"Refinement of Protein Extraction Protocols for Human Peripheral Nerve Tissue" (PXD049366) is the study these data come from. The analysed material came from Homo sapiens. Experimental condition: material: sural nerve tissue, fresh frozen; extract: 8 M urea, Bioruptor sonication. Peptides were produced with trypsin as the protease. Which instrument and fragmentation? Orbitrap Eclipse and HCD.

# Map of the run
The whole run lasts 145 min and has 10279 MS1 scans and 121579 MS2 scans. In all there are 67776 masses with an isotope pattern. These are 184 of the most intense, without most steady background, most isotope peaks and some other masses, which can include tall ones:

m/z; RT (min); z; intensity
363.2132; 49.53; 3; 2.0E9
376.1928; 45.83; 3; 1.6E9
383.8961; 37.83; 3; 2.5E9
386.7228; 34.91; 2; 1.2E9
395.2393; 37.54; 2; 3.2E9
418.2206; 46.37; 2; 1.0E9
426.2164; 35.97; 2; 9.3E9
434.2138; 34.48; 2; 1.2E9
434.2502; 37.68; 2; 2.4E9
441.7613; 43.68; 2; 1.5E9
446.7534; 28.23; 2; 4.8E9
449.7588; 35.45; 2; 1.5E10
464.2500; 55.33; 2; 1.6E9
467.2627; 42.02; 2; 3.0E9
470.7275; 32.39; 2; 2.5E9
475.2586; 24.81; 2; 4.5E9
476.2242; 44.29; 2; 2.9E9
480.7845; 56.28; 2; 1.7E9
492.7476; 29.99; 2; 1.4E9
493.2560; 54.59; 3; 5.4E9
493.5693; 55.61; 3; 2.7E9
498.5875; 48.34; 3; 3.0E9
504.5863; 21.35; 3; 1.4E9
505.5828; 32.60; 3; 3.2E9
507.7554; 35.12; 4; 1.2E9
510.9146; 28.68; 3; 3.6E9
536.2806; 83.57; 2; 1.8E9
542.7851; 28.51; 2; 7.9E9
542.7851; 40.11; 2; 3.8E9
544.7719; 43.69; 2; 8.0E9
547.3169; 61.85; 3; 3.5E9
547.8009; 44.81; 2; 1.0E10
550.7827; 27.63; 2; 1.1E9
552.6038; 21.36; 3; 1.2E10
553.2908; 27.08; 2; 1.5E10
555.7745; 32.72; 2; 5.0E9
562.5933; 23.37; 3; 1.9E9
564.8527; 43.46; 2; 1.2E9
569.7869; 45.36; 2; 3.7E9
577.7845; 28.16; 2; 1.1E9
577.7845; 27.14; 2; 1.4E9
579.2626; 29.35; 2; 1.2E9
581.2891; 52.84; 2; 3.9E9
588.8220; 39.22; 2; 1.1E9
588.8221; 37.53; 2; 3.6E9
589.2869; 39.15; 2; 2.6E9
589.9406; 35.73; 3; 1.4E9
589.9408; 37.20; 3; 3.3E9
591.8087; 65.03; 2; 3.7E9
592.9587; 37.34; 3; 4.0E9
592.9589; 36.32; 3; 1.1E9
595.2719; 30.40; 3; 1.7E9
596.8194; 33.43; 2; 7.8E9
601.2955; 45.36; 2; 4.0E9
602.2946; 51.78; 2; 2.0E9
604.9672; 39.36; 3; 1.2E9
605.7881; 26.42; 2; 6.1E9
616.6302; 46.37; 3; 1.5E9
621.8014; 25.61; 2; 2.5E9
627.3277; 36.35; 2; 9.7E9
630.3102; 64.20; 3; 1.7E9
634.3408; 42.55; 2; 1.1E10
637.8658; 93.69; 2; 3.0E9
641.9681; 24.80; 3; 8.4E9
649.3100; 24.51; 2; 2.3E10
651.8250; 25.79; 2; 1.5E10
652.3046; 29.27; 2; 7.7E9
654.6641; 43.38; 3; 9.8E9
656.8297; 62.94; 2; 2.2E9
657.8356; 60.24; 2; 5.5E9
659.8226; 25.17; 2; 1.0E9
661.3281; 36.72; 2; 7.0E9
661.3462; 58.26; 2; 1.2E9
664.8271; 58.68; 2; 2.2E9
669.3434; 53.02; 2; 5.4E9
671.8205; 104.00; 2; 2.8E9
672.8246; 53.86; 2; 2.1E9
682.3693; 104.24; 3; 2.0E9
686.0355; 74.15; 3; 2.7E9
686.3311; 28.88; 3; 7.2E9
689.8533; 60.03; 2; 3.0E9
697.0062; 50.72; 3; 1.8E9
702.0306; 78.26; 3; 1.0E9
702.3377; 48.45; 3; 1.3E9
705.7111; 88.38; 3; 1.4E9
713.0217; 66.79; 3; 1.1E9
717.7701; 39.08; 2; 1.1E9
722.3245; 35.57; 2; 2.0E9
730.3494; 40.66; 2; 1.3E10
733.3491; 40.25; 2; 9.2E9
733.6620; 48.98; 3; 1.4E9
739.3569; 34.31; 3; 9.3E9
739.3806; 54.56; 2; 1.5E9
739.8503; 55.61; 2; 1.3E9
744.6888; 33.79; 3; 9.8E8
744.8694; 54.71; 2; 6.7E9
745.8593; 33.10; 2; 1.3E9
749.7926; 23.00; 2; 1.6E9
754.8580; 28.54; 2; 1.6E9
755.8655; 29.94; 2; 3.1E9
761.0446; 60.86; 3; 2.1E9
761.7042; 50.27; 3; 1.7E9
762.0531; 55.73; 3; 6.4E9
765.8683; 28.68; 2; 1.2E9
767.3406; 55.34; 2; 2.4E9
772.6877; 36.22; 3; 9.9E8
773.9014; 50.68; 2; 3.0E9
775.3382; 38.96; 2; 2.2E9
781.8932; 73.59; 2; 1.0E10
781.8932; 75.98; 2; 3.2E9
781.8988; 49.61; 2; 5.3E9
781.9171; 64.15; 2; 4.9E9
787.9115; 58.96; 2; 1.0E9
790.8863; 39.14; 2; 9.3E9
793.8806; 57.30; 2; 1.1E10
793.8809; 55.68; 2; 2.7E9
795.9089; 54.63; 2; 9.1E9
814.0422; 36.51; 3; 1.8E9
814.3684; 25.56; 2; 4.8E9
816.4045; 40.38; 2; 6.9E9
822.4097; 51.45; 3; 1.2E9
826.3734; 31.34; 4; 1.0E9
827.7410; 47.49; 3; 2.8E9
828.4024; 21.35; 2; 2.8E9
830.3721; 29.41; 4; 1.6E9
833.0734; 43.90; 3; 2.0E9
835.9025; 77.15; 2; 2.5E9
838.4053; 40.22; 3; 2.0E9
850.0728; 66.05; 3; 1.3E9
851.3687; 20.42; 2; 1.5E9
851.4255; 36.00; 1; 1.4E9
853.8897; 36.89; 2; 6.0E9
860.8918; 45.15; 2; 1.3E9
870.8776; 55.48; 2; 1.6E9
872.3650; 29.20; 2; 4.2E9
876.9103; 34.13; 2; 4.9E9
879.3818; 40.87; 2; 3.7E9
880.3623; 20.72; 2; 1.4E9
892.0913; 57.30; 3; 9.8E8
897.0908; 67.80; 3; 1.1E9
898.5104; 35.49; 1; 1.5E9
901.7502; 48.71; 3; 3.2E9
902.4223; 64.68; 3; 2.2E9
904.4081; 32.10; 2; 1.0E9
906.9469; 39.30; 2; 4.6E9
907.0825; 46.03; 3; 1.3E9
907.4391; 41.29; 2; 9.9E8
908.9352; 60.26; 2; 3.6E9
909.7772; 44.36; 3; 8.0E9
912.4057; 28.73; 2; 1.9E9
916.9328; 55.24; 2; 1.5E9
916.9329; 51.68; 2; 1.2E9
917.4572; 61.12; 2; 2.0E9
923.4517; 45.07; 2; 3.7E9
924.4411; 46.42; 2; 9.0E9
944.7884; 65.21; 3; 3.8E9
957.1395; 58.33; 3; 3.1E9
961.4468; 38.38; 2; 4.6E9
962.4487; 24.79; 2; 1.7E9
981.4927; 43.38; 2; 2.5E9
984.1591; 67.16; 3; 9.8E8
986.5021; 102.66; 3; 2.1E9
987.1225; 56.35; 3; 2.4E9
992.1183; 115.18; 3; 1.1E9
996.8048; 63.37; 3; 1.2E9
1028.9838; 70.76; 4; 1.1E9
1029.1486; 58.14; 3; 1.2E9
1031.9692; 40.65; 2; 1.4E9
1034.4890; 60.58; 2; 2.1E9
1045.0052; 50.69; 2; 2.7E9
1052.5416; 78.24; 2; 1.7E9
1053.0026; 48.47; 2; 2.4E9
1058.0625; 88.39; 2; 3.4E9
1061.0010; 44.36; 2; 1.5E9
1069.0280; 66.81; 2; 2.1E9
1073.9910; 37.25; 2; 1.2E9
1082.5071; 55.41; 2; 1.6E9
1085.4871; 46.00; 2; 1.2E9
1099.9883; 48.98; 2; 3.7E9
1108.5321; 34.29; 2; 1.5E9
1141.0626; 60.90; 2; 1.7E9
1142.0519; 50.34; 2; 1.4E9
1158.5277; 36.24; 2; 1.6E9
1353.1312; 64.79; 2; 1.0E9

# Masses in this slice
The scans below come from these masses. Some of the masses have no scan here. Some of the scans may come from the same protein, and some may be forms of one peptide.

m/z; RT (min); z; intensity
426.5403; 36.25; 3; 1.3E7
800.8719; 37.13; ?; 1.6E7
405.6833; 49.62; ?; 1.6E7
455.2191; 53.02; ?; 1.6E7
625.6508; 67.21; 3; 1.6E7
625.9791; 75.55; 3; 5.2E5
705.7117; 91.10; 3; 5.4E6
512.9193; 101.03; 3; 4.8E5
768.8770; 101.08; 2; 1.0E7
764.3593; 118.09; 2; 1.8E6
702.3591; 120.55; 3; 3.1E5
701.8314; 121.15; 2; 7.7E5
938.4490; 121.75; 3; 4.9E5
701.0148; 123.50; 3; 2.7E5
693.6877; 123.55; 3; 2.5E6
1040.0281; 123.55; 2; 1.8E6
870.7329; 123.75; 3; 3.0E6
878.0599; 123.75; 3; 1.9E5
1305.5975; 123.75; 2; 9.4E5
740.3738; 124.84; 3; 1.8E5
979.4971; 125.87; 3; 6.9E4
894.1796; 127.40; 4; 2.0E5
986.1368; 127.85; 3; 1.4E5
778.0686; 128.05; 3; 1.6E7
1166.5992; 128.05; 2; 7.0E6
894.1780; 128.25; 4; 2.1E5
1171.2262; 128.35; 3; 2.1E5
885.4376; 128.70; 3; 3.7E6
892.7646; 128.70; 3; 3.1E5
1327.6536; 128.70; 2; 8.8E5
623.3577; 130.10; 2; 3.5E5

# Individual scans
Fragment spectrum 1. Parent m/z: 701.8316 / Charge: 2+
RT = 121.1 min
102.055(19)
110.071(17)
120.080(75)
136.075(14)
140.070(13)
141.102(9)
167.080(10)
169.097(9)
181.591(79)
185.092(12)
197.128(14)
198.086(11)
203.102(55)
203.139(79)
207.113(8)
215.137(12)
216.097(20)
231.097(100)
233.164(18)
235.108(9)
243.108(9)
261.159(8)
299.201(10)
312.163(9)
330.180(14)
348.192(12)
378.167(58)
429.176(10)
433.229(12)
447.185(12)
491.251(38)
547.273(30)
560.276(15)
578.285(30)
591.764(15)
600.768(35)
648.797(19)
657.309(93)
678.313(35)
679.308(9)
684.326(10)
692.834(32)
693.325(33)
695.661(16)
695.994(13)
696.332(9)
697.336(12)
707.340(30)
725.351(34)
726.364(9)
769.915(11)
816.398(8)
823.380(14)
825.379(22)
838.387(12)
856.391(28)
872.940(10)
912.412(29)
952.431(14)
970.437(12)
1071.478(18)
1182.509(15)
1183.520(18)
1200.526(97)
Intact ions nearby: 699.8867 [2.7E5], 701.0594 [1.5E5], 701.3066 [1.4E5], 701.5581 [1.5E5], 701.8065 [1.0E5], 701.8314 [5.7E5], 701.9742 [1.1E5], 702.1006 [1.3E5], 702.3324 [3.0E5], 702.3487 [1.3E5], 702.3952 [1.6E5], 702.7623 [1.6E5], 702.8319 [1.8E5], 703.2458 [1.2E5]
Fragment ions:
203.139 y2 +LA
433.229 y4 +TE
547.273 y5 +N
678.313 y6 +M
825.379 y7 +F
912.412 y8 +S
231.097 b2 +TE
378.167 b3 +F
491.251 b4 +L
578.285 b5 +S
725.351 b6 +F
856.391 b7 +M
970.437 b8 +N
1071.478 b9 +T
1200.526 b10 +E
560.276 b5-H2O
707.340 b6-H2O
838.387 b7-H2O
952.431 b8-H2O
1182.509 b10-H2O
203.102 a2
692.834 prec-H2O²⁺
693.325 prec-NH3²⁺
198.086 internal NT-H2O
207.113 internal SF-CO
216.097 internal NT
233.164 internal FL-CO
235.108 internal SF
261.159 internal FL
330.180 internal FLS-H2O
348.192 internal FLS
102.055 imm E
120.080 imm F
1183.520 b10-H2O isotope
Shortlist:
1. TEFLSFMNTELA (prob. 99%)

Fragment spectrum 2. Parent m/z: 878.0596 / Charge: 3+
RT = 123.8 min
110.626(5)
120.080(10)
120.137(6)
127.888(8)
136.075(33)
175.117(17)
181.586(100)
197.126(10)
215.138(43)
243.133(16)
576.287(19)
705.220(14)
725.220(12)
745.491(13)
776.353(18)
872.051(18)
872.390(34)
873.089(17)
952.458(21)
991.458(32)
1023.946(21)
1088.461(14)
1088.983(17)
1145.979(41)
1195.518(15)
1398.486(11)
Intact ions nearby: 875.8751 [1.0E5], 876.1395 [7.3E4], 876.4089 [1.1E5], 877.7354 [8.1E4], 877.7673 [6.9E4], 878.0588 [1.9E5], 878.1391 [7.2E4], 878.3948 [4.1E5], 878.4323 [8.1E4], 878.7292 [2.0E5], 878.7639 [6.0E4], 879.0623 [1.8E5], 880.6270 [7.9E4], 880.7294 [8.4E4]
Fragment ions:
175.117 y1 +R
576.287 y4 +SWQ
776.353 y6 +AE
991.458 y8 +SQ
1023.946 y17²⁺
1088.461 y18²⁺ +E
1145.979 y19²⁺ +D
1195.518 y20²⁺ +V
243.133 b2 +EL
215.138 a2
872.051 prec-H2O³⁺
872.390 prec-NH3³⁺
136.075 imm Y
Shortlist:
1. ELVDEEADEAYELLSQAESWQR plus a sodium ion in place of a proton (+21.982 Da), site not determined (prob. 40%)

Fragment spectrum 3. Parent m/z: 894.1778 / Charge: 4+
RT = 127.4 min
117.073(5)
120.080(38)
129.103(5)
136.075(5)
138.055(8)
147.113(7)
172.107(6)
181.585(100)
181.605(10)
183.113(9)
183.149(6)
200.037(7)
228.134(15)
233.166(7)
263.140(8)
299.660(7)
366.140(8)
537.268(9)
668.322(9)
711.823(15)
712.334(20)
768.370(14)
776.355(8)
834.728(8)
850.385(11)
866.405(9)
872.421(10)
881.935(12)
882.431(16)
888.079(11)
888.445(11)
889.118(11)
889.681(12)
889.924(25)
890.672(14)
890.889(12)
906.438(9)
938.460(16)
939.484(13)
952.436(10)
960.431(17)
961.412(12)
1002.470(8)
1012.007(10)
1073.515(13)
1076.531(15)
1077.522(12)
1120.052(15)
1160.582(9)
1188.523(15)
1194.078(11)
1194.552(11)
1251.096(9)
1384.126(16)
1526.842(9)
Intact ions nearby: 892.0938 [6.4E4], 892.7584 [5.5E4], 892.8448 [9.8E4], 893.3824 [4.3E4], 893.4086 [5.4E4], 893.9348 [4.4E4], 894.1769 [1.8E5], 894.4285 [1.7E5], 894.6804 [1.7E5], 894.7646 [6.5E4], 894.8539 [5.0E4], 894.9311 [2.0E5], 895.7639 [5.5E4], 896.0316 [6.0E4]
Fragment ions:
147.113 y1 +K
768.370 y14²⁺
881.935 y16²⁺ +NL
938.460 y17²⁺ +L
1012.007 y18²⁺ +F
1120.052 y20²⁺ +SE
1251.096 y22²⁺ +DF
960.431 b9
1073.515 b10 +L
537.268 b10²⁺
1188.523 b11 +D
711.823 b13²⁺ +FS
776.355 b14²⁺ +E
906.438 b16²⁺ +FL
1076.531 b19²⁺ +NLI
129.103 y1-H2O
889.681 prec-H2O⁴⁺
889.924 prec-NH3⁴⁺
228.134 internal IGG
120.080 imm F
882.431 y16²⁺ isotope
Shortlist:
1. KLDTN(deam)SDGQLDFSEFLNLIGGLAM(ox)AC(cam)HDSFLK (prob. 65%)
2. KLDTNSDGQ(deam)LDFSEFLNLIGGLAM(ox)AC(cam)HDSFLK (prob. 15%)
Too few site-determining ions to place the modification firmly.

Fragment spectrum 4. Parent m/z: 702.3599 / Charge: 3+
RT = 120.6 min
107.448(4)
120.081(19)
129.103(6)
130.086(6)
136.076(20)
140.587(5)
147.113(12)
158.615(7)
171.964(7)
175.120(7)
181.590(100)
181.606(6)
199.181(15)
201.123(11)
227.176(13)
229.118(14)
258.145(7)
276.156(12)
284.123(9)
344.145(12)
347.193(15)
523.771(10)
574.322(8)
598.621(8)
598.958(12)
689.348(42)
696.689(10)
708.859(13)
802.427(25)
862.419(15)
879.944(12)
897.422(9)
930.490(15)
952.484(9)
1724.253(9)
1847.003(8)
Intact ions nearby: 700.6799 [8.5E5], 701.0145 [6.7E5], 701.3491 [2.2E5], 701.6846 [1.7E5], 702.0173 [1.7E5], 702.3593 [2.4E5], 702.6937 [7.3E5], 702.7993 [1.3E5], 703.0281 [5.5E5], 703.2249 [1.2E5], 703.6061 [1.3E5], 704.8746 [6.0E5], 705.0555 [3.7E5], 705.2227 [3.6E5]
Fragment ions:
147.113 y1 +K
276.156 y2 +E
347.193 y3 +A
574.322 y5 +NI
689.348 y6 +D
802.427 y7 +L
930.490 y8 +Q
227.176 b2 +LL
862.419 b7
129.103 y1-H2O
130.086 y1-NH3
258.145 y2-H2O
199.181 a2
696.689 prec-NH3³⁺
201.123 internal LD-CO
229.118 internal LD
344.145 internal DLD
136.076 imm Y
Shortlist:
1. LLDLDYELAEQLDNIAEK (prob. 99%)

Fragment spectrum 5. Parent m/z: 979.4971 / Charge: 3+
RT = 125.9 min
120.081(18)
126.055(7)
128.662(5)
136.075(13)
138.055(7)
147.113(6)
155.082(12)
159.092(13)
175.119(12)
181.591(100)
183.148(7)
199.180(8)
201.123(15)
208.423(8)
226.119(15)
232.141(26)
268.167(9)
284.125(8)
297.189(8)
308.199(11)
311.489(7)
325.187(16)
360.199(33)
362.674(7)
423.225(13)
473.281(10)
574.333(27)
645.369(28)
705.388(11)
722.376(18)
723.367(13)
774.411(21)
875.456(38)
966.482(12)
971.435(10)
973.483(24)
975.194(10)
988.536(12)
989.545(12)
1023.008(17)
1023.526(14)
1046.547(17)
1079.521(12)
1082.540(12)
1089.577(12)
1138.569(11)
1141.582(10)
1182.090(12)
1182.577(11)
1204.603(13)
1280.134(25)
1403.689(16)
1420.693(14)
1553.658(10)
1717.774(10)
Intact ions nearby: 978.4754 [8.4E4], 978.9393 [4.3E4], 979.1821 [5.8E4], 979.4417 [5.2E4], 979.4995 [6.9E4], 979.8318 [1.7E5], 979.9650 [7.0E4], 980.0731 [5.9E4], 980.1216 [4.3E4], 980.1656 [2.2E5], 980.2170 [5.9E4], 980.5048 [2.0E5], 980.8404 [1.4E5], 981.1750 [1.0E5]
Fragment ions:
175.119 y1 +R
232.141 y2 +G
360.199 y3 +Q
473.281 y4 +L
574.333 y5 +T
645.369 y6 +A
774.411 y7 +E
875.456 y8 +T
988.536 y9 +L
1089.577 y10 +T
1204.603 y11 +D
1420.693 y13 +SE
325.187 b3 +NPL
1046.547 b10
1403.689 b13 +IED
297.189 a3
973.483 prec-H2O³⁺
308.199 internal PLP
423.225 internal PPID
989.545 y9 isotope
Shortlist:
1. NPLPPIDLADIEDLSEDTLTEATLQGR (prob. 99%)

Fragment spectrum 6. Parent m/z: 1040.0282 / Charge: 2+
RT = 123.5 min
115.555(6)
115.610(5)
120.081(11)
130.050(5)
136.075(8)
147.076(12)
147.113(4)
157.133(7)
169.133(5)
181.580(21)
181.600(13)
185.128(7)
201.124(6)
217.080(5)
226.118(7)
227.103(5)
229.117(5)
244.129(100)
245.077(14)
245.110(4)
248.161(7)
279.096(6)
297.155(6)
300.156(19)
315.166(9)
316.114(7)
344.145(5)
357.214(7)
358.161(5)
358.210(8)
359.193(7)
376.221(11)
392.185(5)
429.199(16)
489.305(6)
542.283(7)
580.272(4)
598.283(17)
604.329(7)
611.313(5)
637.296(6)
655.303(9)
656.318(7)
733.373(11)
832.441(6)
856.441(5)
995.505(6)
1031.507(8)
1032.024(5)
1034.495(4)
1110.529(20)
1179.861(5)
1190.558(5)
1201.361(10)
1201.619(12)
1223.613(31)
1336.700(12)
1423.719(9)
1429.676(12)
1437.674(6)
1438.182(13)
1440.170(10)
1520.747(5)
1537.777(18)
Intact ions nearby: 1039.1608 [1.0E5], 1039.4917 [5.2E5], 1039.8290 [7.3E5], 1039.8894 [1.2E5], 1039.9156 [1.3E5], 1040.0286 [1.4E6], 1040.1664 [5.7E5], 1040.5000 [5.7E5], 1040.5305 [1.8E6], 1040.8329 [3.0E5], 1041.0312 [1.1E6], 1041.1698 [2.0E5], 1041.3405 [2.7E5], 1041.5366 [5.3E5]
Fragment ions:
147.113 y1 +K
248.161 y2 +T
376.221 y3 +Q
489.305 y4 +I
604.329 y5 +D
733.373 y6 +E
832.441 y7 +V
995.505 y8 +Y
1110.529 y9 +D
1223.613 y10 +I
1336.700 y11 +I
1423.719 y12 +S
1537.777 y13 +N
185.128 b2 +LA
300.156 b3 +D
429.199 b4 +E
542.283 b5 +I
656.318 b6 +N
856.441 b8 +SI
358.210 y3-H2O
359.193 y3-NH3
1520.747 y13-NH3
157.133 a2
1031.507 prec-NH3²⁺
297.155 internal INS-H2O
315.166 internal INS
316.114 internal ADE
344.145 internal VED
358.161 internal DEI
392.185 internal IDY
136.075 imm Y
Shortlist:
1. LADEINSIIDYVEDIQTK (prob. 99%)

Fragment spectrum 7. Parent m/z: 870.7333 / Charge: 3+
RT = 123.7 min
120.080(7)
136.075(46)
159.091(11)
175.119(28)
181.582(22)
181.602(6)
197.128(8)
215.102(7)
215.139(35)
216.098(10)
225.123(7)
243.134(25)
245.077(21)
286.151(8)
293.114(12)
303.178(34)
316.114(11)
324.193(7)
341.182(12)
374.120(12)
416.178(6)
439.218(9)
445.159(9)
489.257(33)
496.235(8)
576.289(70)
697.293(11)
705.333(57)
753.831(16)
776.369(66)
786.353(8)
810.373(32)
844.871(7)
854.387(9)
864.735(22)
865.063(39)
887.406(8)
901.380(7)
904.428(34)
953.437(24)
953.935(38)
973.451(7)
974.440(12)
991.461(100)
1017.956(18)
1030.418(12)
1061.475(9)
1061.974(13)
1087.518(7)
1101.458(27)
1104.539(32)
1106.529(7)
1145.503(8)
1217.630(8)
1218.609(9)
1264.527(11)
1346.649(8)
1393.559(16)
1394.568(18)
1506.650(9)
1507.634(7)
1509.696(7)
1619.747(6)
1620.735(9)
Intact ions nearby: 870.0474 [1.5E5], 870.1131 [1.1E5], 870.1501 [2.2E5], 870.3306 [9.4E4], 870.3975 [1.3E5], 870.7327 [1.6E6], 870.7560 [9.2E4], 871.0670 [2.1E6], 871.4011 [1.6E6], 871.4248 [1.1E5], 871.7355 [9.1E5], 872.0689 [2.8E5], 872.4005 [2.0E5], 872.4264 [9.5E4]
Fragment ions:
175.119 y1 +R
303.178 y2 +Q
489.257 y3 +W
576.289 y4 +S
705.333 y5 +E
776.369 y6 +A
904.428 y7 +Q
991.461 y8 +S
496.235 y8²⁺
1104.539 y9 +L
1217.630 y10 +L
243.134 b2 +EL
786.353 b7
901.380 b8 +D
1030.418 b9 +E
1101.458 b10 +A
1264.527 b11 +Y
1393.559 b12 +E
1506.650 b13 +L
1619.747 b14 +L
286.151 y2-NH3
887.406 y7-NH3
973.451 y8-H2O
974.440 y8-NH3
1087.518 y9-NH3
225.123 b2-H2O
324.193 b3-H2O
439.218 b4-H2O
215.139 a2
864.735 prec-H2O³⁺
865.063 prec-NH3³⁺
215.102 internal VD
216.098 internal SQ
245.077 internal DE
293.114 internal YE
316.114 internal EAD
374.120 internal DEE
416.178 internal SQAE
445.159 internal DEEA
136.075 imm Y
159.091 imm W
1394.568 b12 isotope
Shortlist:
1. ELVDEEADEAYELLSQAESWQR (prob. 99%)

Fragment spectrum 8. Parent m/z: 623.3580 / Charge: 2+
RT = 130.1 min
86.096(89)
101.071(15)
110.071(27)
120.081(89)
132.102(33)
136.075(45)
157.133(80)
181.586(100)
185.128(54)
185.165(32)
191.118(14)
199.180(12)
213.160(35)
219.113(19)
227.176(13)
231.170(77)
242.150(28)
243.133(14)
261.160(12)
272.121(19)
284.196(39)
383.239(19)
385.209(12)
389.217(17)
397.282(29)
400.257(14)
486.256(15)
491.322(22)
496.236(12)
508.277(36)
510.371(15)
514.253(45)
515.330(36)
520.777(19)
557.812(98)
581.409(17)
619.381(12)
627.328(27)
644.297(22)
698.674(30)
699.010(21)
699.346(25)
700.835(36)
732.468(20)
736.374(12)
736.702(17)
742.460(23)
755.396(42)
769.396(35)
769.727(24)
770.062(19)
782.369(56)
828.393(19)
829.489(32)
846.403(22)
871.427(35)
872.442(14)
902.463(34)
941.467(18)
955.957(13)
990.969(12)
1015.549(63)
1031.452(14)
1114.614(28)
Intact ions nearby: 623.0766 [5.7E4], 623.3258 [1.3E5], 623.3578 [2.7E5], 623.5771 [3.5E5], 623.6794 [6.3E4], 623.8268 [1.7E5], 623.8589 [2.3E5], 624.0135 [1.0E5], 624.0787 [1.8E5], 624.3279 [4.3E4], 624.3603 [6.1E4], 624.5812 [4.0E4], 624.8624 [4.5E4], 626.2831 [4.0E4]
Fragment ions:
132.102 y1 +L
231.170 y2 +V
491.322 y4 +FL
619.381 y5 +Q
732.468 y6 +L
243.133 b2 +IE
514.253 b5 +DGV
627.328 b6 +L
755.396 b7 +Q
902.463 b8 +F
1015.549 b9 +L
1114.614 b10 +V
213.160 y2-H2O
496.236 b5-H2O
486.256 a5
272.121 internal DGV
385.209 internal DGVL
389.217 internal LQF
86.096 imm L/I
101.071 imm Q
120.081 imm F
Shortlist:
1. IEDGVLQFLVL (prob. 99%)

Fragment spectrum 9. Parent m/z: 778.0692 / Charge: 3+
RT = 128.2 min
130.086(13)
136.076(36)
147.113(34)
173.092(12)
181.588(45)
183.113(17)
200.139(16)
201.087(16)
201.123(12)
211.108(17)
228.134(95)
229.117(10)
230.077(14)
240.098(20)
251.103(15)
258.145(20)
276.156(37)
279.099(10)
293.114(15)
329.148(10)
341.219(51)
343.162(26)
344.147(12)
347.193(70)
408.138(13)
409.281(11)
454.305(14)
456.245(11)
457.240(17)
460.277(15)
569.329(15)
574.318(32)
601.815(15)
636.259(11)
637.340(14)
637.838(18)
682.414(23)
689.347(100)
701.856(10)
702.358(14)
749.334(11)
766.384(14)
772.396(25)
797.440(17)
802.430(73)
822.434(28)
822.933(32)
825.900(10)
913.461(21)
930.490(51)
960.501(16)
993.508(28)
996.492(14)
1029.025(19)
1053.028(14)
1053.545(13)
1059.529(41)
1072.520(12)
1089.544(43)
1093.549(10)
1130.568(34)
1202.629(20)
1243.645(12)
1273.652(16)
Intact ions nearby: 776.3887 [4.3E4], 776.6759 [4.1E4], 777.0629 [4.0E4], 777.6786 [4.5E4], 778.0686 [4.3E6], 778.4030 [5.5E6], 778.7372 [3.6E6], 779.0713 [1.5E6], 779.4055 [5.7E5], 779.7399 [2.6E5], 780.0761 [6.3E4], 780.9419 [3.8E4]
Against scan 4, this peptide measures about 227.13 Da heavier. Shared peaks include scan 4's y1, y2, y3, y5, y6, y7 and y8. Moved by the same mass: that scan's b2 to 454.305 (b4 here), b7 to 1089.544 (b9 here).
Fragment ions:
147.113 y1 +K
276.156 y2 +E
347.193 y3 +A
460.277 y4 +I
574.318 y5 +N
689.347 y6 +D
802.430 y7 +L
930.490 y8 +Q
1059.529 y9 +E
1130.568 y10 +A
1243.645 y11 +L
825.900 y14²⁺ +DYE
996.492 y17²⁺ +LDL
1053.028 y18²⁺ +L
702.358 y18³⁺
228.134 b2 +LN
341.219 b3 +L
454.305 b4 +L
569.329 b5 +D
682.414 b6 +L
797.440 b7 +D
960.501 b8 +Y
1089.544 b9 +E
1202.629 b10 +L
130.086 y1-NH3
258.145 y2-H2O
913.461 y8-NH3
211.108 b2-NH3
1072.520 b9-NH3
200.139 a2
772.396 prec-NH3³⁺
173.092 internal AE-CO
201.087 internal AE
201.123 internal LD-CO
229.117 internal LD
230.077 internal DN
251.103 internal DY-CO
279.099 internal DY
293.114 internal YE
329.148 internal AEQ
343.162 internal LDN
344.147 internal DLD
408.138 internal DYE
456.245 internal NLLD
136.076 imm Y
Shortlist:
1. LNLLDLDYELAEQLDNIAEK (prob. 99%)

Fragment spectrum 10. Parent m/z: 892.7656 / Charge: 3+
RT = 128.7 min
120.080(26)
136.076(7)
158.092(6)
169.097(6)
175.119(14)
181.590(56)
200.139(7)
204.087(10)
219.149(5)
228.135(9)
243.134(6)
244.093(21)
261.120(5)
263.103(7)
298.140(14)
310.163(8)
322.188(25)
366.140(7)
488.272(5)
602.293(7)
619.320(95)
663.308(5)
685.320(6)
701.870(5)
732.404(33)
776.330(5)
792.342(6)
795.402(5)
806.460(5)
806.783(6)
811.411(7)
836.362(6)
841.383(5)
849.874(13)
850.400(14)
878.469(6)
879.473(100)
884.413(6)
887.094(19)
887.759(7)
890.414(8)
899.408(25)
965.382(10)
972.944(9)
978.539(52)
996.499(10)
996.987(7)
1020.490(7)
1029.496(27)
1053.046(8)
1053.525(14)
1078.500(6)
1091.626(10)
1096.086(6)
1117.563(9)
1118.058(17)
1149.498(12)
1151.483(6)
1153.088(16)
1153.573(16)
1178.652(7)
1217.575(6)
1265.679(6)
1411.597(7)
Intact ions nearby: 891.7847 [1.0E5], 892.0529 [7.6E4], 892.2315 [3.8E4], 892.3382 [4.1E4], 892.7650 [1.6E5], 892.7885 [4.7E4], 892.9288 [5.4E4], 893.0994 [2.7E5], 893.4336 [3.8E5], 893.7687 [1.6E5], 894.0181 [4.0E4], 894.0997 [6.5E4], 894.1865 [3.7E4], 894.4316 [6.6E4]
Fragment ions:
175.119 y1 +R
322.188 y2 +F
619.320 y5 +PAE
310.163 y5²⁺
732.404 y6 +I
879.473 y7 +F
978.539 y8 +V
1091.626 y9 +L
1178.652 y10 +S
1265.679 y11 +S
996.499 y17²⁺
1117.563 y19²⁺ +EL
244.093 b3 +GAD
685.320 b7
965.382 b9 +E(na)E
1149.498 b11 +IA
1411.597 b13 +FD
158.092 y1-NH3
602.293 y5-NH3
887.094 prec-NH3³⁺
169.097 internal PA
243.134 internal EL
263.103 internal FD
298.140 internal PAE
120.080 imm F
1118.058 y19²⁺ isotope
Shortlist:
1. GADQAELEEIAFDSSLVFIPAEFR, carrying a sodium ion in place of a proton (+21.982 Da) at an undetermined site (prob. 90%)

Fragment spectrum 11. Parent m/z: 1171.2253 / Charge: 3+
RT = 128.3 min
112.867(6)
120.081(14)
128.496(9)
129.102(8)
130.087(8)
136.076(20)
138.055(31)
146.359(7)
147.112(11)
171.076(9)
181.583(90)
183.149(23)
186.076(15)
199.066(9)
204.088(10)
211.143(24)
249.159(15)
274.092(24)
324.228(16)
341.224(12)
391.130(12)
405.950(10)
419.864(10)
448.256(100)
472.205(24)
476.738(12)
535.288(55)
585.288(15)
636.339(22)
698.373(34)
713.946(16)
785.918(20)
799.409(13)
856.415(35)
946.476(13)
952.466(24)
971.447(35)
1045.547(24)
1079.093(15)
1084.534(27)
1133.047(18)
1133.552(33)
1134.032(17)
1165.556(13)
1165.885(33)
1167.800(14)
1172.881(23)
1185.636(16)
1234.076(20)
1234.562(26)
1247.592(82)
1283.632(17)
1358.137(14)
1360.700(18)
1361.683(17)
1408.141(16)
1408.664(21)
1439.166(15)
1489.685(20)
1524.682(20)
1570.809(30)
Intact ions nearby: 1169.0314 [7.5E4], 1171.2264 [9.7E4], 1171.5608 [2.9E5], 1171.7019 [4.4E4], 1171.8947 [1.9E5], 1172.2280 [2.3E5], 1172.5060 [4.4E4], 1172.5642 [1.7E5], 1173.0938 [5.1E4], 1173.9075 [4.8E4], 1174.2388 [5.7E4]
Fragment ions:
147.112 y1 +K
448.256 y4 +PGF
535.288 y5 +S
636.339 y6 +T
856.415 y8 +GY
971.447 y9 +D
1084.534 y10 +L
1247.592 y11 +Y
1360.700 y12 +I
1570.809 y14 +PL
785.918 y14²⁺
1234.076 y22²⁺
472.205 b4
585.288 b5 +L
698.373 b6 +I
799.409 b7 +T
946.476 b8 +F
1045.547 b9 +V
129.102 y1-H2O
130.087 y1-NH3
1489.685 b13-NH3
1165.556 prec-NH3³⁺
183.149 internal PL-CO
211.143 internal PL
324.228 internal PLI
391.130 internal C(cam)ET
120.081 imm F
136.076 imm Y
1165.885 prec-NH3³⁺ isotope
Shortlist:
1. IEDNLITFVC(cam)ETATSSC(cam)PLIYLDGYTSPGFK (prob. 99%)

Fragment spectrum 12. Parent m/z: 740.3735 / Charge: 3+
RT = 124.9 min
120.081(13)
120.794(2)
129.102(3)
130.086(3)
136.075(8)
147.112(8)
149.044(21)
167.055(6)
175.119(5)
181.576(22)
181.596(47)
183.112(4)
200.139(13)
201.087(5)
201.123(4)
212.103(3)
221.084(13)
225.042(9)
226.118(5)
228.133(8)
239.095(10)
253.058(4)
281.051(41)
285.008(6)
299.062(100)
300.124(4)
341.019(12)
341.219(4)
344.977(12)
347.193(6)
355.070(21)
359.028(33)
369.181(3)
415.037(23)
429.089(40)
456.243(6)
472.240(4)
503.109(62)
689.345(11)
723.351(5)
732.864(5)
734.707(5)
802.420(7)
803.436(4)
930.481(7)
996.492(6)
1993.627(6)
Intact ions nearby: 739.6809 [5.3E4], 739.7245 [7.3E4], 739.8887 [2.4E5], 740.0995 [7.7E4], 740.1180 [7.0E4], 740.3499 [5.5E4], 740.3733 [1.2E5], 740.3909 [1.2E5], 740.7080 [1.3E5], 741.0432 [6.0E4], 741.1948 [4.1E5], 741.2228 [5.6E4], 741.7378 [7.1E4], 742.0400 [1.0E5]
Relative to scan 9, the neutral mass is about 113.09 Da lighter. Shared peaks include that scan's y1, y3, y6, y7, y8 and y17²⁺. Shifted by that mass: that scan's b3 to 228.133 (b2 here), b4 to 341.219 (b3 here), b5 to 456.243 (b4 here).
Fragment ions:
147.112 y1 +K
347.193 y3 +AE
689.345 y6 +DNI
802.420 y7 +L
930.481 y8 +Q
996.492 y17²⁺
228.133 b2 +NL
341.219 b3 +L
456.243 b4 +D
129.102 y1-H2O
130.086 y1-NH3
200.139 a2
734.707 prec-NH3³⁺
136.075 imm Y
Shortlist:
1. NLLDLDYELAEQLDNIAEK (prob. 90%)

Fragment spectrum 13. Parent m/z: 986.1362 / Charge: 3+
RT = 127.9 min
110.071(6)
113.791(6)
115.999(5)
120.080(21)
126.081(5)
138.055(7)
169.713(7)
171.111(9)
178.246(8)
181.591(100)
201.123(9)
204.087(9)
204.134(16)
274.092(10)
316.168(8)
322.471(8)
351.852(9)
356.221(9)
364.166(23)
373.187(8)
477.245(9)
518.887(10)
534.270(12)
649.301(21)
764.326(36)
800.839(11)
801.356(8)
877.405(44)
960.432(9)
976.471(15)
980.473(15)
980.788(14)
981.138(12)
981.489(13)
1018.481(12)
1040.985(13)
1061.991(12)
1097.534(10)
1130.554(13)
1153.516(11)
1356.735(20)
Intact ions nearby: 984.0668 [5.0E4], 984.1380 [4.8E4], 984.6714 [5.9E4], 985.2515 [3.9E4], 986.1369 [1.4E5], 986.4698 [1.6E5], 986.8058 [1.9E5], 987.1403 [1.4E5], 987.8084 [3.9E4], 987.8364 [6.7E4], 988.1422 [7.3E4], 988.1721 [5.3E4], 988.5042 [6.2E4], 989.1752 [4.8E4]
Fragment ions:
204.134 y2 +GK
364.166 y3 +C(cam)
477.245 y4 +L
534.270 y5 +G
649.301 y6 +N(deam)
764.326 y7 +D
877.405 y8 +L
976.471 y9 +V
800.839 y14²⁺
171.111 b2 +VA
1130.554 b11
1356.735 b13 +LI
980.473 prec-NH3³⁺
201.123 internal IS
120.080 imm F
Shortlist:
1. VADSSPFALELLISDDC(cam)FVLDN(deam)GLC(cam)GK (prob. 90%)

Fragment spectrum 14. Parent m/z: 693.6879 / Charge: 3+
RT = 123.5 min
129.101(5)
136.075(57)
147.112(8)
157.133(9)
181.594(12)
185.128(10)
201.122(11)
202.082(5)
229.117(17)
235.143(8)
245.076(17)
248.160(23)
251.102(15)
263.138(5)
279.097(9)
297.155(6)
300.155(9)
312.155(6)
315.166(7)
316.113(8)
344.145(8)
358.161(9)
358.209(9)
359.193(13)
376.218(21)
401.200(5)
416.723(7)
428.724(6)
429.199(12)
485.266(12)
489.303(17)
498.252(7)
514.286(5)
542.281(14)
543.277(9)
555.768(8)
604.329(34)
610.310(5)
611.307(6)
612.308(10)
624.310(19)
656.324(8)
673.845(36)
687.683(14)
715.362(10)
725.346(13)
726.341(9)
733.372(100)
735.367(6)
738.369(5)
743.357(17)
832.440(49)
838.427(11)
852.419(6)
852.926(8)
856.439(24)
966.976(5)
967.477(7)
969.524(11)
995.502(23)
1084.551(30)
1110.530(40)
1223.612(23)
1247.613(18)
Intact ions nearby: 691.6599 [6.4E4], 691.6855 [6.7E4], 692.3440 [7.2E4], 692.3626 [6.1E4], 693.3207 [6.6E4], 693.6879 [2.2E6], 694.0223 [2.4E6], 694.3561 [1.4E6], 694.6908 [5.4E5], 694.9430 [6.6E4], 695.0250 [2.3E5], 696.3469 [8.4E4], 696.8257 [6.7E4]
Same neutral mass as scan 6, in a different charge state and at about the same time. Recurring here: that scan's y3, y4, y5, y6, y7, y8, y9 and y10.
Fragment ions:
147.112 y1 +K
248.160 y2 +T
376.218 y3 +Q
489.303 y4 +I
604.329 y5 +D
733.372 y6 +E
832.440 y7 +V
416.723 y7²⁺
995.502 y8 +Y
498.252 y8²⁺
1110.530 y9 +D
555.768 y9²⁺
1223.612 y10 +I
612.308 y10²⁺
185.128 b2 +LA
300.155 b3 +D
429.199 b4 +E
542.281 b5 +I
656.324 b6 +N
743.357 b7 +S
856.439 b8 +I
969.524 b9 +I
1084.551 b10 +D
1247.613 b11 +Y
129.101 y1-H2O
358.209 y3-H2O
359.193 y3-NH3
715.362 y6-H2O
725.346 b7-H2O
838.427 b8-H2O
157.133 a2
401.200 a4
514.286 a5
687.683 prec-H2O³⁺
201.122 internal SI
202.082 internal NS
229.117 internal ID
235.143 internal YV-CO
245.076 internal DE
251.102 internal DY-CO
263.138 internal YV
279.097 internal DY
297.155 internal INS-H2O
315.166 internal INS
316.113 internal ADE
344.145 internal VED
358.161 internal DEI
136.075 imm Y
Shortlist:
1. LADEINSIIDYVEDIQTK (prob. 99%)

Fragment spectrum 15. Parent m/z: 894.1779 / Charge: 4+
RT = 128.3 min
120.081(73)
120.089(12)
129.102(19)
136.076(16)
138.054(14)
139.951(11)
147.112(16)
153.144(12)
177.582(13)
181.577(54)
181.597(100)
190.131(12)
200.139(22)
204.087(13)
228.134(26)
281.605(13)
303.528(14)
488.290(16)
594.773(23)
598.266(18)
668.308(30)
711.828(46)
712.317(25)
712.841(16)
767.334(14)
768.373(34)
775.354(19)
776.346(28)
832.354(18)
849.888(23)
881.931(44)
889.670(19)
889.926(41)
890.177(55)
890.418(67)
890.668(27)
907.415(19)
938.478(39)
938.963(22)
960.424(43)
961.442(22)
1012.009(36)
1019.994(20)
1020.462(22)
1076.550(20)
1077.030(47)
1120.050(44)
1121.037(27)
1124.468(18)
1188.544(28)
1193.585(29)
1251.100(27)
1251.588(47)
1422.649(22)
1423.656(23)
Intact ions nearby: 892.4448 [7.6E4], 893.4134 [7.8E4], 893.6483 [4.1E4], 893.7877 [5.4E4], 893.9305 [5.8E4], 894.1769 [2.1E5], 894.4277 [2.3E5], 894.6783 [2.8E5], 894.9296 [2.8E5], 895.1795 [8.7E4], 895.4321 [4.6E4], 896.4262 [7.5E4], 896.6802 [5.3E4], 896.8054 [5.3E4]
Fragment ions:
147.112 y1 +K
1124.468 y9
598.266 y10²⁺ +A
768.373 y14²⁺
881.931 y16²⁺ +NL
938.478 y17²⁺ +L
1012.009 y18²⁺ +F
1076.550 y19²⁺ +E
1120.050 y20²⁺ +S
1193.585 y21²⁺ +F
1251.100 y22²⁺ +D
775.354 b7
832.354 b8 +G
960.424 b9 +Q
1188.544 b11 +LD
594.773 b11²⁺
668.308 b12²⁺ +F
1422.649 b13 +S
711.828 b13²⁺
776.346 b14²⁺ +E
849.888 b15²⁺ +F
1019.994 b18²⁺ +LNL
129.102 y1-H2O
767.334 b14-H2O²⁺
889.670 prec-H2O⁴⁺
889.926 prec-NH3⁴⁺
200.139 internal LN-CO
228.134 internal LN
488.290 internal FLNL
120.081 imm F
890.177 prec-NH3⁴⁺ isotope
1423.656 b13 isotope
Shortlist:
1. KLDTN(deam)SDGQLDFSEFLNLIGGLAM(ox)AC(cam)HDSFLK (prob. 75%)

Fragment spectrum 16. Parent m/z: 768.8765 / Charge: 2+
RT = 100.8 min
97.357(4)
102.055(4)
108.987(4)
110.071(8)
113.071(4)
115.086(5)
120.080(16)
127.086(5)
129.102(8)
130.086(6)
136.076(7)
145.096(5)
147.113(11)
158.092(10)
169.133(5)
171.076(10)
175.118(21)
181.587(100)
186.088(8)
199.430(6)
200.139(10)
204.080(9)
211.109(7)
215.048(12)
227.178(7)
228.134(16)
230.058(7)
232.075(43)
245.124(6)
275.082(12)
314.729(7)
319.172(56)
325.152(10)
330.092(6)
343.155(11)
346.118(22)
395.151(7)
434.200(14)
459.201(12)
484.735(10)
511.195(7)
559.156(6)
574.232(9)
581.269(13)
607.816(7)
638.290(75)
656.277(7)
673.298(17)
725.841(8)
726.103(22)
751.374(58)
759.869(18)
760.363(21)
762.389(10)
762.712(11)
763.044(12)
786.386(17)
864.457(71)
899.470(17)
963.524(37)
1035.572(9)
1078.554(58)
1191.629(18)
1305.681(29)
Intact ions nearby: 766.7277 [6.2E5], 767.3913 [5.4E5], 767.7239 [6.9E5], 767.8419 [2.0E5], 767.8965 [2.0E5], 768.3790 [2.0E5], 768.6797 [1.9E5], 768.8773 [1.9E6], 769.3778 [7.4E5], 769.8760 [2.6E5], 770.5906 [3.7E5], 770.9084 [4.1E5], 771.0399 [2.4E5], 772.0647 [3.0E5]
Fragment ions:
175.118 y1 +R
319.172 y3 +GS
434.200 y4 +D
581.269 y5 +F
638.290 y6 +G
751.374 y7 +L
864.457 y8 +I
963.524 y9 +V
1078.554 y10 +D
1191.629 y11 +L
1305.681 y12 +N
232.075 b2 +AC(cam)
346.118 b3 +N
459.201 b4 +L
574.232 b5 +D
673.298 b6 +V
786.386 b7 +I
899.470 b8 +L
158.092 y1-NH3
245.124 y2-NH3
656.277 b6-NH3
204.080 a2
759.869 prec-H2O²⁺
760.363 prec-NH3²⁺
200.139 internal NL-CO
227.178 internal IL
228.134 internal NL
275.082 internal C(cam)N
120.080 imm F
Shortlist:
1. AC(cam)NLDVILGFDGSR (prob. 99%)

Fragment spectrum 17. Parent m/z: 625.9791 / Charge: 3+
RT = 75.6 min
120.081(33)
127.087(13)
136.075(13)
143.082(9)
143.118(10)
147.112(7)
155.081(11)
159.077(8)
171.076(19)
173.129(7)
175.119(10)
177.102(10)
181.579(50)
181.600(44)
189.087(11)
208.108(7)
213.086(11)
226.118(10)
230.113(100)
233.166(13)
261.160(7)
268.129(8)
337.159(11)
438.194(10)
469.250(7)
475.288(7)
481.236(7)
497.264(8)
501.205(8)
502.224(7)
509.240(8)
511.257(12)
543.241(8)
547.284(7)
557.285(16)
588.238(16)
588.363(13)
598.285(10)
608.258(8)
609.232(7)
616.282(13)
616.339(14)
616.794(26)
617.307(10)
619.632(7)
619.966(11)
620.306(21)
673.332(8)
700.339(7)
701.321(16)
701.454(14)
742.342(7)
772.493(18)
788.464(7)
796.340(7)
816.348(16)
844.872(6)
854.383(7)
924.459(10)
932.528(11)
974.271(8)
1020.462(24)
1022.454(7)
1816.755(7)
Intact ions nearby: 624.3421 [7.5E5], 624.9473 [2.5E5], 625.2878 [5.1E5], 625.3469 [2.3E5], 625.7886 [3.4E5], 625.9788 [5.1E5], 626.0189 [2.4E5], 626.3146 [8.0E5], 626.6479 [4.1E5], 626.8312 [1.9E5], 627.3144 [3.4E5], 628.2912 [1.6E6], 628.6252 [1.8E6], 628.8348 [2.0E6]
Fragment ions:
147.112 y1 +K
475.288 y4 +QSI
701.454 y6 +LI
772.493 y7 +A
932.528 y8 +C(cam)
501.205 b5
588.238 b6 +S
701.321 b7 +I
816.348 b8 +D
620.306 prec-NH3³⁺
Shortlist:
1. GN(deam)RGDSIDQC(cam)ALIQSIK (prob. 90%)

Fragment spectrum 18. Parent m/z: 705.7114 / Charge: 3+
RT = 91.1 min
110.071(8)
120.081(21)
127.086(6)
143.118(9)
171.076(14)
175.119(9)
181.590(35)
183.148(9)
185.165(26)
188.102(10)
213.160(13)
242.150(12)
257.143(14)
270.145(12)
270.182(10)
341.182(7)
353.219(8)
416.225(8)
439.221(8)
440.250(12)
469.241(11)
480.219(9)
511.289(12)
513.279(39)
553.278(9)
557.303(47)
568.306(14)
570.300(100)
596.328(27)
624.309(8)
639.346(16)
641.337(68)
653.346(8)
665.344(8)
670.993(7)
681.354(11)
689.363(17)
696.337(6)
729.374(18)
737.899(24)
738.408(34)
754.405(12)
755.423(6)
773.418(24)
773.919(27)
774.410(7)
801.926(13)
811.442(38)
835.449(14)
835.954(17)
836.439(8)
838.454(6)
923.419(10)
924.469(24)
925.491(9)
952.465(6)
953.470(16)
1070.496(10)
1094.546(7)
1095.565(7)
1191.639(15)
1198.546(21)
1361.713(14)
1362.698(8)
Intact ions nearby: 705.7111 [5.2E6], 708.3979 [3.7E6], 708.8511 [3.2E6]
Fragment ions:
737.899 y13²⁺
641.337 b6
811.442 b8 +GL
835.954 b15²⁺
341.182 y3-NH3
836.439 y15-NH3²⁺
624.309 b6-NH3
120.081 imm F
Shortlist:
1. QQGLVDGLFLLRDSQSNPK (prob. 40%)
2. SSLSALFSVSDKTGLVEFAR at M+1 (prob. 5%)
More than one peptide fits the precursor and some of the fragments.

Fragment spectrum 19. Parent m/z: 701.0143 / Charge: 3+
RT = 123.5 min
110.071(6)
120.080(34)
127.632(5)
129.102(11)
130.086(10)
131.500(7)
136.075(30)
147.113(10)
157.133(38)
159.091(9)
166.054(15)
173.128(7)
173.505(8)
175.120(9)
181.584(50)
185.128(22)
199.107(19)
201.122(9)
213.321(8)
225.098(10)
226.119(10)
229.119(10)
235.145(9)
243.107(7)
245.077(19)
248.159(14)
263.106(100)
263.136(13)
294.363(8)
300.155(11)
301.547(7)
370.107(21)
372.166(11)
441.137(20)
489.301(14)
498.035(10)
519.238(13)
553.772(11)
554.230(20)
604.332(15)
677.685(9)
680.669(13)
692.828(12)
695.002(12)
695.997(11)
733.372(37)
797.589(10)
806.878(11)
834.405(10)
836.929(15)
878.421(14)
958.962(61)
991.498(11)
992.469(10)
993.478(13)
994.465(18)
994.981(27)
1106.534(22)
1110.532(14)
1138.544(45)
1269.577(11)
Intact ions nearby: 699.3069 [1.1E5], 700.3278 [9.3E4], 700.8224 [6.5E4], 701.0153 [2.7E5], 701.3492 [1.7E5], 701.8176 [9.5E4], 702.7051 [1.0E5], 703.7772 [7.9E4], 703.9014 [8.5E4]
Compared with scan 14, this peptide measures about 21.98 Da heavier. Shared peaks include that scan's b2, b3, y1, y2, y4, y5, y6 and y9. Moved by the same mass: scan 14's b8 to 878.421, b9 to 991.498, b10 to 1106.534, b11 to 1269.577.
Fragment ions:
147.113 y1 +K
248.159 y2 +T
489.301 y4 +IQ
604.332 y5 +D
733.372 y6 +E
1110.532 y9 +DYV
958.962 y16²⁺
994.465 y17²⁺ +A
185.128 b2 +LA
300.155 b3 +D
878.421 b8
991.498 b9 +I
1106.534 b10 +D
1269.577 b11 +Y
129.102 y1-H2O
130.086 y1-NH3
157.133 a2
695.002 prec-H2O³⁺
136.075 imm Y
Shortlist:
1. LADEINSIIDYVEDIQTK with a sodium ion in place of a proton (+21.982 Da); the site is not settled (prob. 90%)

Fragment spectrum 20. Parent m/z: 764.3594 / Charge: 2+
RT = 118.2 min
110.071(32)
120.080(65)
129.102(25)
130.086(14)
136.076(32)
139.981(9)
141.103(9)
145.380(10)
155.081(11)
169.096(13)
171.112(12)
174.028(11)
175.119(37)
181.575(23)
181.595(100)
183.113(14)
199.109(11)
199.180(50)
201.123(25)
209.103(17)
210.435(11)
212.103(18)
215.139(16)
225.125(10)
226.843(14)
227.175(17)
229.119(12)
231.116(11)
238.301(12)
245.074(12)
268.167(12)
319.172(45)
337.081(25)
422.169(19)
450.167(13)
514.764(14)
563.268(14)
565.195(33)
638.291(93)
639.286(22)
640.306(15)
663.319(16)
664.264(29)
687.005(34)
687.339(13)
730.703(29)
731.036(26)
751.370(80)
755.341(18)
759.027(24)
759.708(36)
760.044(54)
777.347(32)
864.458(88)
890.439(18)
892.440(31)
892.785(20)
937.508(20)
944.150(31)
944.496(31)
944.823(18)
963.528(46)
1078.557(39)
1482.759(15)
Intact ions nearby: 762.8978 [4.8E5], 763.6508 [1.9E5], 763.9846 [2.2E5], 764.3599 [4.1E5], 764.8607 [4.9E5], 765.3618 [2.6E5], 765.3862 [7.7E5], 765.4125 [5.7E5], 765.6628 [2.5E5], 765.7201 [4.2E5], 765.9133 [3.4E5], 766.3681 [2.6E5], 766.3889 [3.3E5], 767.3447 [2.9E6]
Against scan 16, the neutral mass is about 9.03 Da lighter. Shared peaks include scan 16's y1, y3, y6, y7, y8, y9 and y10. Moved by the same mass: scan 16's b3 to 337.081, b4 to 450.167, b5 to 565.195, b6 to 664.264, b7 to 777.347.
Fragment ions:
175.119 y1 +R
319.172 y3 +GS
638.291 y6 +GFD
751.370 y7 +L
864.458 y8 +I
963.528 y9 +V
1078.557 y10 +D
337.081 b3 +AC(triox)N
450.167 b4 +L
565.195 b5 +D
664.264 b6 +V
777.347 b7 +I
890.439 b8 +L
422.169 a4
120.080 imm F
Shortlist:
1. AC(triox)NLDVILGFDGSR (prob. 85%)

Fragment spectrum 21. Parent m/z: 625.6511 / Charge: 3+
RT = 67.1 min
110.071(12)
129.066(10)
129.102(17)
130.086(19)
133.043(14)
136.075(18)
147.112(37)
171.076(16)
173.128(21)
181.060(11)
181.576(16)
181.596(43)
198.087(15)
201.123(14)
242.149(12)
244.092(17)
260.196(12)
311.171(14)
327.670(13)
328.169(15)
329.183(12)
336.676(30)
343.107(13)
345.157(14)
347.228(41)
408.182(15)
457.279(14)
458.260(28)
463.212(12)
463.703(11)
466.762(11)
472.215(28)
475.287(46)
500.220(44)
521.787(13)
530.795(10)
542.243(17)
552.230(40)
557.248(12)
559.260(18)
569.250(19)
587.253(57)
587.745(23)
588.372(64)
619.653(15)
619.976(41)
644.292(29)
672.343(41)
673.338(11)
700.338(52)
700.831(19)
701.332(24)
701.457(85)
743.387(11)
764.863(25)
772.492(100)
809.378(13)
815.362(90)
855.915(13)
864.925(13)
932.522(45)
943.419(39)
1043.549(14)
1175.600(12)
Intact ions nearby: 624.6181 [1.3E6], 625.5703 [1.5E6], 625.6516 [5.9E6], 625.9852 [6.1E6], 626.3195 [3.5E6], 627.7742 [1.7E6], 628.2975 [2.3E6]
Relative to scan 17, the neutral mass is about 0.98 Da lighter. Shared peaks include scan 17's y1, y4, y6, y7 and y8. Shifted by that mass: that scan's b5 to 500.220, b6 to 587.253, b7 to 700.338, b8 to 815.362.
Fragment ions:
147.112 y1 +K
260.196 y2 +I
347.228 y3 +S
475.287 y4 +Q
588.372 y5 +I
701.457 y6 +L
772.492 y7 +A
932.522 y8 +C(cam)
466.762 y8²⁺
530.795 y9²⁺ +Q
1175.600 y10 +D
328.169 b3 +GNR
500.220 b5 +GD
587.253 b6 +S
700.338 b7 +I
815.362 b8 +D
408.182 b8²⁺
943.419 b9 +Q
472.215 b9²⁺
552.230 b10²⁺ +C(cam)
587.745 b11²⁺ +A
644.292 b12²⁺ +L
700.831 b13²⁺ +I
764.863 b14²⁺ +Q
864.925 b16²⁺ +SI
129.102 y1-H2O
130.086 y1-NH3
457.279 y4-H2O
458.260 y4-NH3
1043.549 y9-NH3
521.787 y9-H2O²⁺
569.250 b6-H2O
463.212 b9-H2O²⁺
463.703 b9-NH3²⁺
855.915 b16-H2O²⁺
559.260 a6
672.343 a7
619.653 prec-H2O³⁺
619.976 prec-NH3³⁺
173.128 internal SI-CO
201.123 internal SI
242.149 internal IQ
244.092 internal DQ
311.171 internal IQS-H2O
329.183 internal IQS
345.157 internal C(cam)AL
133.043 imm C(cam)
701.332 b13²⁺ isotope
Shortlist:
1. GNRGDSIDQC(cam)ALIQSIK (prob. 99%)

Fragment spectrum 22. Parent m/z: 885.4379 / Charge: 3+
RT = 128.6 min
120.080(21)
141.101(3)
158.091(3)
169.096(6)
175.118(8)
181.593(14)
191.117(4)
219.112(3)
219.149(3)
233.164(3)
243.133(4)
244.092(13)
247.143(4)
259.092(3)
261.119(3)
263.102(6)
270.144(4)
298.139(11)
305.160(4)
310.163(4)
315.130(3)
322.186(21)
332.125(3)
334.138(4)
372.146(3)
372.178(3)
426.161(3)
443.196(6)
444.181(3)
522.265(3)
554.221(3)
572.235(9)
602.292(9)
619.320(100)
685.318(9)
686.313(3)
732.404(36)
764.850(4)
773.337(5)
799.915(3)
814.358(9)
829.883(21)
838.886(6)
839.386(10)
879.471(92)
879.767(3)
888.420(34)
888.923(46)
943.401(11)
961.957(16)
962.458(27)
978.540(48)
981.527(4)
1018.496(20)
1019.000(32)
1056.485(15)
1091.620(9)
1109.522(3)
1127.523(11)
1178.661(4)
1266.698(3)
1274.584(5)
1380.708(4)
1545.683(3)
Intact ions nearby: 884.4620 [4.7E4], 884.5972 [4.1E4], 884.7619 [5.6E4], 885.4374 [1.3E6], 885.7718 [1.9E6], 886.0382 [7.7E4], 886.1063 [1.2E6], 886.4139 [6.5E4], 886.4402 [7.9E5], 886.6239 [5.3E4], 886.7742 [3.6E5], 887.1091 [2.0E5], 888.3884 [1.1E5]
Compared with scan 10, the neutral mass is about 21.98 Da lighter. Recurring here: that scan's y2, y5, y5²⁺, y6, y7, y8, y9 and y10. Moved by the same mass: that scan's b9 to 943.401, b11 to 1127.523.
Fragment ions:
175.118 y1 +R
322.186 y2 +F
522.265 y4 +AE
619.320 y5 +P
310.163 y5²⁺
732.404 y6 +I
879.471 y7 +F
978.540 y8 +V
1091.620 y9 +L
1178.661 y10 +S
1380.708 y12 +DS
799.915 y14²⁺ +AF
244.092 b3 +GAD
372.146 b4 +Q
443.196 b5 +A
572.235 b6 +E
685.318 b7 +L
814.358 b8 +E
943.401 b9 +E
1056.485 b10 +I
1127.523 b11 +A
1274.584 b12 +F
158.091 y1-NH3
305.160 y2-NH3
602.292 y5-NH3
426.161 b5-NH3
554.221 b6-H2O
1109.522 b11-H2O
1545.683 b15-H2O
879.767 prec-NH3³⁺
141.101 internal PA-CO
169.096 internal PA
191.117 internal AF-CO
219.112 internal AF
219.149 internal VF-CO
243.133 internal EL
247.143 internal VF
259.092 internal EE
263.102 internal FD
298.139 internal PAE
315.130 internal ADQ
334.138 internal AFD
372.178 internal ELE
120.080 imm F
Shortlist:
1. GADQAELEEIAFDSSLVFIPAEFR (prob. 99%)

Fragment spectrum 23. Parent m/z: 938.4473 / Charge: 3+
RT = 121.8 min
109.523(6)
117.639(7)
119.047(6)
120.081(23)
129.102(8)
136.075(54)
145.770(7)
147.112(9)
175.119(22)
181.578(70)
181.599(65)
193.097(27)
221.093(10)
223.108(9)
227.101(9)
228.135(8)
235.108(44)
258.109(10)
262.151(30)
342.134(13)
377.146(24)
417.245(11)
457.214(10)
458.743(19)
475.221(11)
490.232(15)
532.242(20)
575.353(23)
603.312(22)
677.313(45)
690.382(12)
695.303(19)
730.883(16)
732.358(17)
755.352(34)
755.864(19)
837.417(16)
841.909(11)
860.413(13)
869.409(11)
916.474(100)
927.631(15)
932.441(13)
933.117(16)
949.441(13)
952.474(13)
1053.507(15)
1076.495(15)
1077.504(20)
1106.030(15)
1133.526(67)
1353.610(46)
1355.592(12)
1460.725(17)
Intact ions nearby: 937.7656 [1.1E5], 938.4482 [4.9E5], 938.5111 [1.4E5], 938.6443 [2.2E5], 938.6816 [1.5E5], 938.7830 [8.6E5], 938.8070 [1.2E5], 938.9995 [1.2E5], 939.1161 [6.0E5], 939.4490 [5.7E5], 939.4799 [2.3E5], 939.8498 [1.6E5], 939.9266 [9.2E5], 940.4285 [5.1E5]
Fragment ions:
175.119 y1 +R
262.151 y2 +S
575.353 y5 +SLI
690.382 y6 +D
916.474 y8 +PE
458.743 y8²⁺
1076.495 y9 +C(cam)
1133.526 y10 +G
1353.610 y12 +GY
677.313 y12²⁺
755.352 y14²⁺ +GV
1106.030 y20²⁺
377.146 b3 +DFN
490.232 b4 +L
603.312 b5 +L
732.358 b6 +E
860.413 b7 +Q
1460.725 b13
235.108 a2
932.441 prec-H2O³⁺
193.097 internal GY-CO
221.093 internal GY
227.101 internal PE
228.135 internal NL
258.109 internal EQ
120.081 imm F
136.075 imm Y
1077.504 y9 isotope
Shortlist:
1. DFNLLEQTETLGVGYGC(cam)PEDSLISR (prob. 99%)

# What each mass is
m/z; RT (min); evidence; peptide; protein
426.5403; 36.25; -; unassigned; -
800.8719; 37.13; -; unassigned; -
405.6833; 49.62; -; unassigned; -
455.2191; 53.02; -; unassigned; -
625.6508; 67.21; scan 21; GNRGDSIDQC(cam)ALIQSIK; COL6A3
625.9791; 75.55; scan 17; GN(deam)RGDSIDQC(cam)ALIQSIK; COL6A3
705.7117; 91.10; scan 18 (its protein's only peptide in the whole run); QQGLVDGLFLLRDSQSNPK (only a guess); GRB10, if the peptide is right (rests on one peptide)
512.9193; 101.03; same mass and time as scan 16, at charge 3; AC(cam)NLDVILGFDGSR; COL6A3
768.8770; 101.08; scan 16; AC(cam)NLDVILGFDGSR; COL6A3
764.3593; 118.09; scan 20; AC(triox)NLDVILGFDGSR; COL6A3
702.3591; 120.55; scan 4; LLDLDYELAEQLDNIAEK; COL6A3
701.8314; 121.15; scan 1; TEFLSFMNTELA; S100A11
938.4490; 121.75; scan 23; DFNLLEQTETLGVGYGC(cam)PEDSLISR; LAMA4
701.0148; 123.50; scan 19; LADEINSIIDYVEDIQTK with a sodium ion in place of a proton (+21.982 Da) (unlocalised); LAMA2
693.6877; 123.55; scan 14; LADEINSIIDYVEDIQTK; LAMA2
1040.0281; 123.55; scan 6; LADEINSIIDYVEDIQTK; LAMA2
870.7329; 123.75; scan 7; ELVDEEADEAYELLSQAESWQR; LAMA4
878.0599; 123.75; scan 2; ELVDEEADEAYELLSQAESWQR + a sodium ion in place of a proton (+21.982 Da) (site open) (only a guess); LAMA4, if the peptide is right
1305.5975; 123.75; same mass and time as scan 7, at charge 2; ELVDEEADEAYELLSQAESWQR; LAMA4
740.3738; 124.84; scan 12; NLLDLDYELAEQLDNIAEK; COL6A3
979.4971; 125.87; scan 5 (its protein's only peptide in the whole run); NPLPPIDLADIEDLSEDTLTEATLQGR; C9orf40 (rests on one peptide)
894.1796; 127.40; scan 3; KLDTN(deam)SDGQLDFSEFLNLIGGLAM(ox)AC(cam)HDSFLK (uncertain); S100A11, if the peptide is right
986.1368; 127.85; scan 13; VADSSPFALELLISDDC(cam)FVLDN(deam)GLC(cam)GK; CAPG
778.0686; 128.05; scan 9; LNLLDLDYELAEQLDNIAEK; COL6A3
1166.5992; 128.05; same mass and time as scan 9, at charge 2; LNLLDLDYELAEQLDNIAEK; COL6A3
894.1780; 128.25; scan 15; KLDTN(deam)SDGQLDFSEFLNLIGGLAM(ox)AC(cam)HDSFLK (uncertain); S100A11, if the peptide is right
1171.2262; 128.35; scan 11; IEDNLITFVC(cam)ETATSSC(cam)PLIYLDGYTSPGFK; COL12A1
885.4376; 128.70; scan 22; GADQAELEEIAFDSSLVFIPAEFR; COL6A3
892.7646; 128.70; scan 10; GADQAELEEIAFDSSLVFIPAEFR, carrying a sodium ion in place of a proton (+21.982 Da) at an undetermined site; COL6A3
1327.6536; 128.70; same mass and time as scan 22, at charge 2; GADQAELEEIAFDSSLVFIPAEFR; COL6A3
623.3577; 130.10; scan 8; IEDGVLQFLVL; COL6A3

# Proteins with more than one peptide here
- Scans 4, 8, 9, 10, 12, 16, 17, 20, 21 and 22: 7 peptides of Collagen alpha-3(VI) chain (COL6A3, P12111). These scans cover residues 586-609, 936-946, 1834-1847, 2008-2027 and 2368-2384 of its 3177 residues.
- Scans 7 and 23: 2 peptides of Laminin subunit alpha-4 (LAMA4, Q16363). These scans cover residues 441-462 and 1211-1235 of its 1823 residues. Scan 2 may belong here too.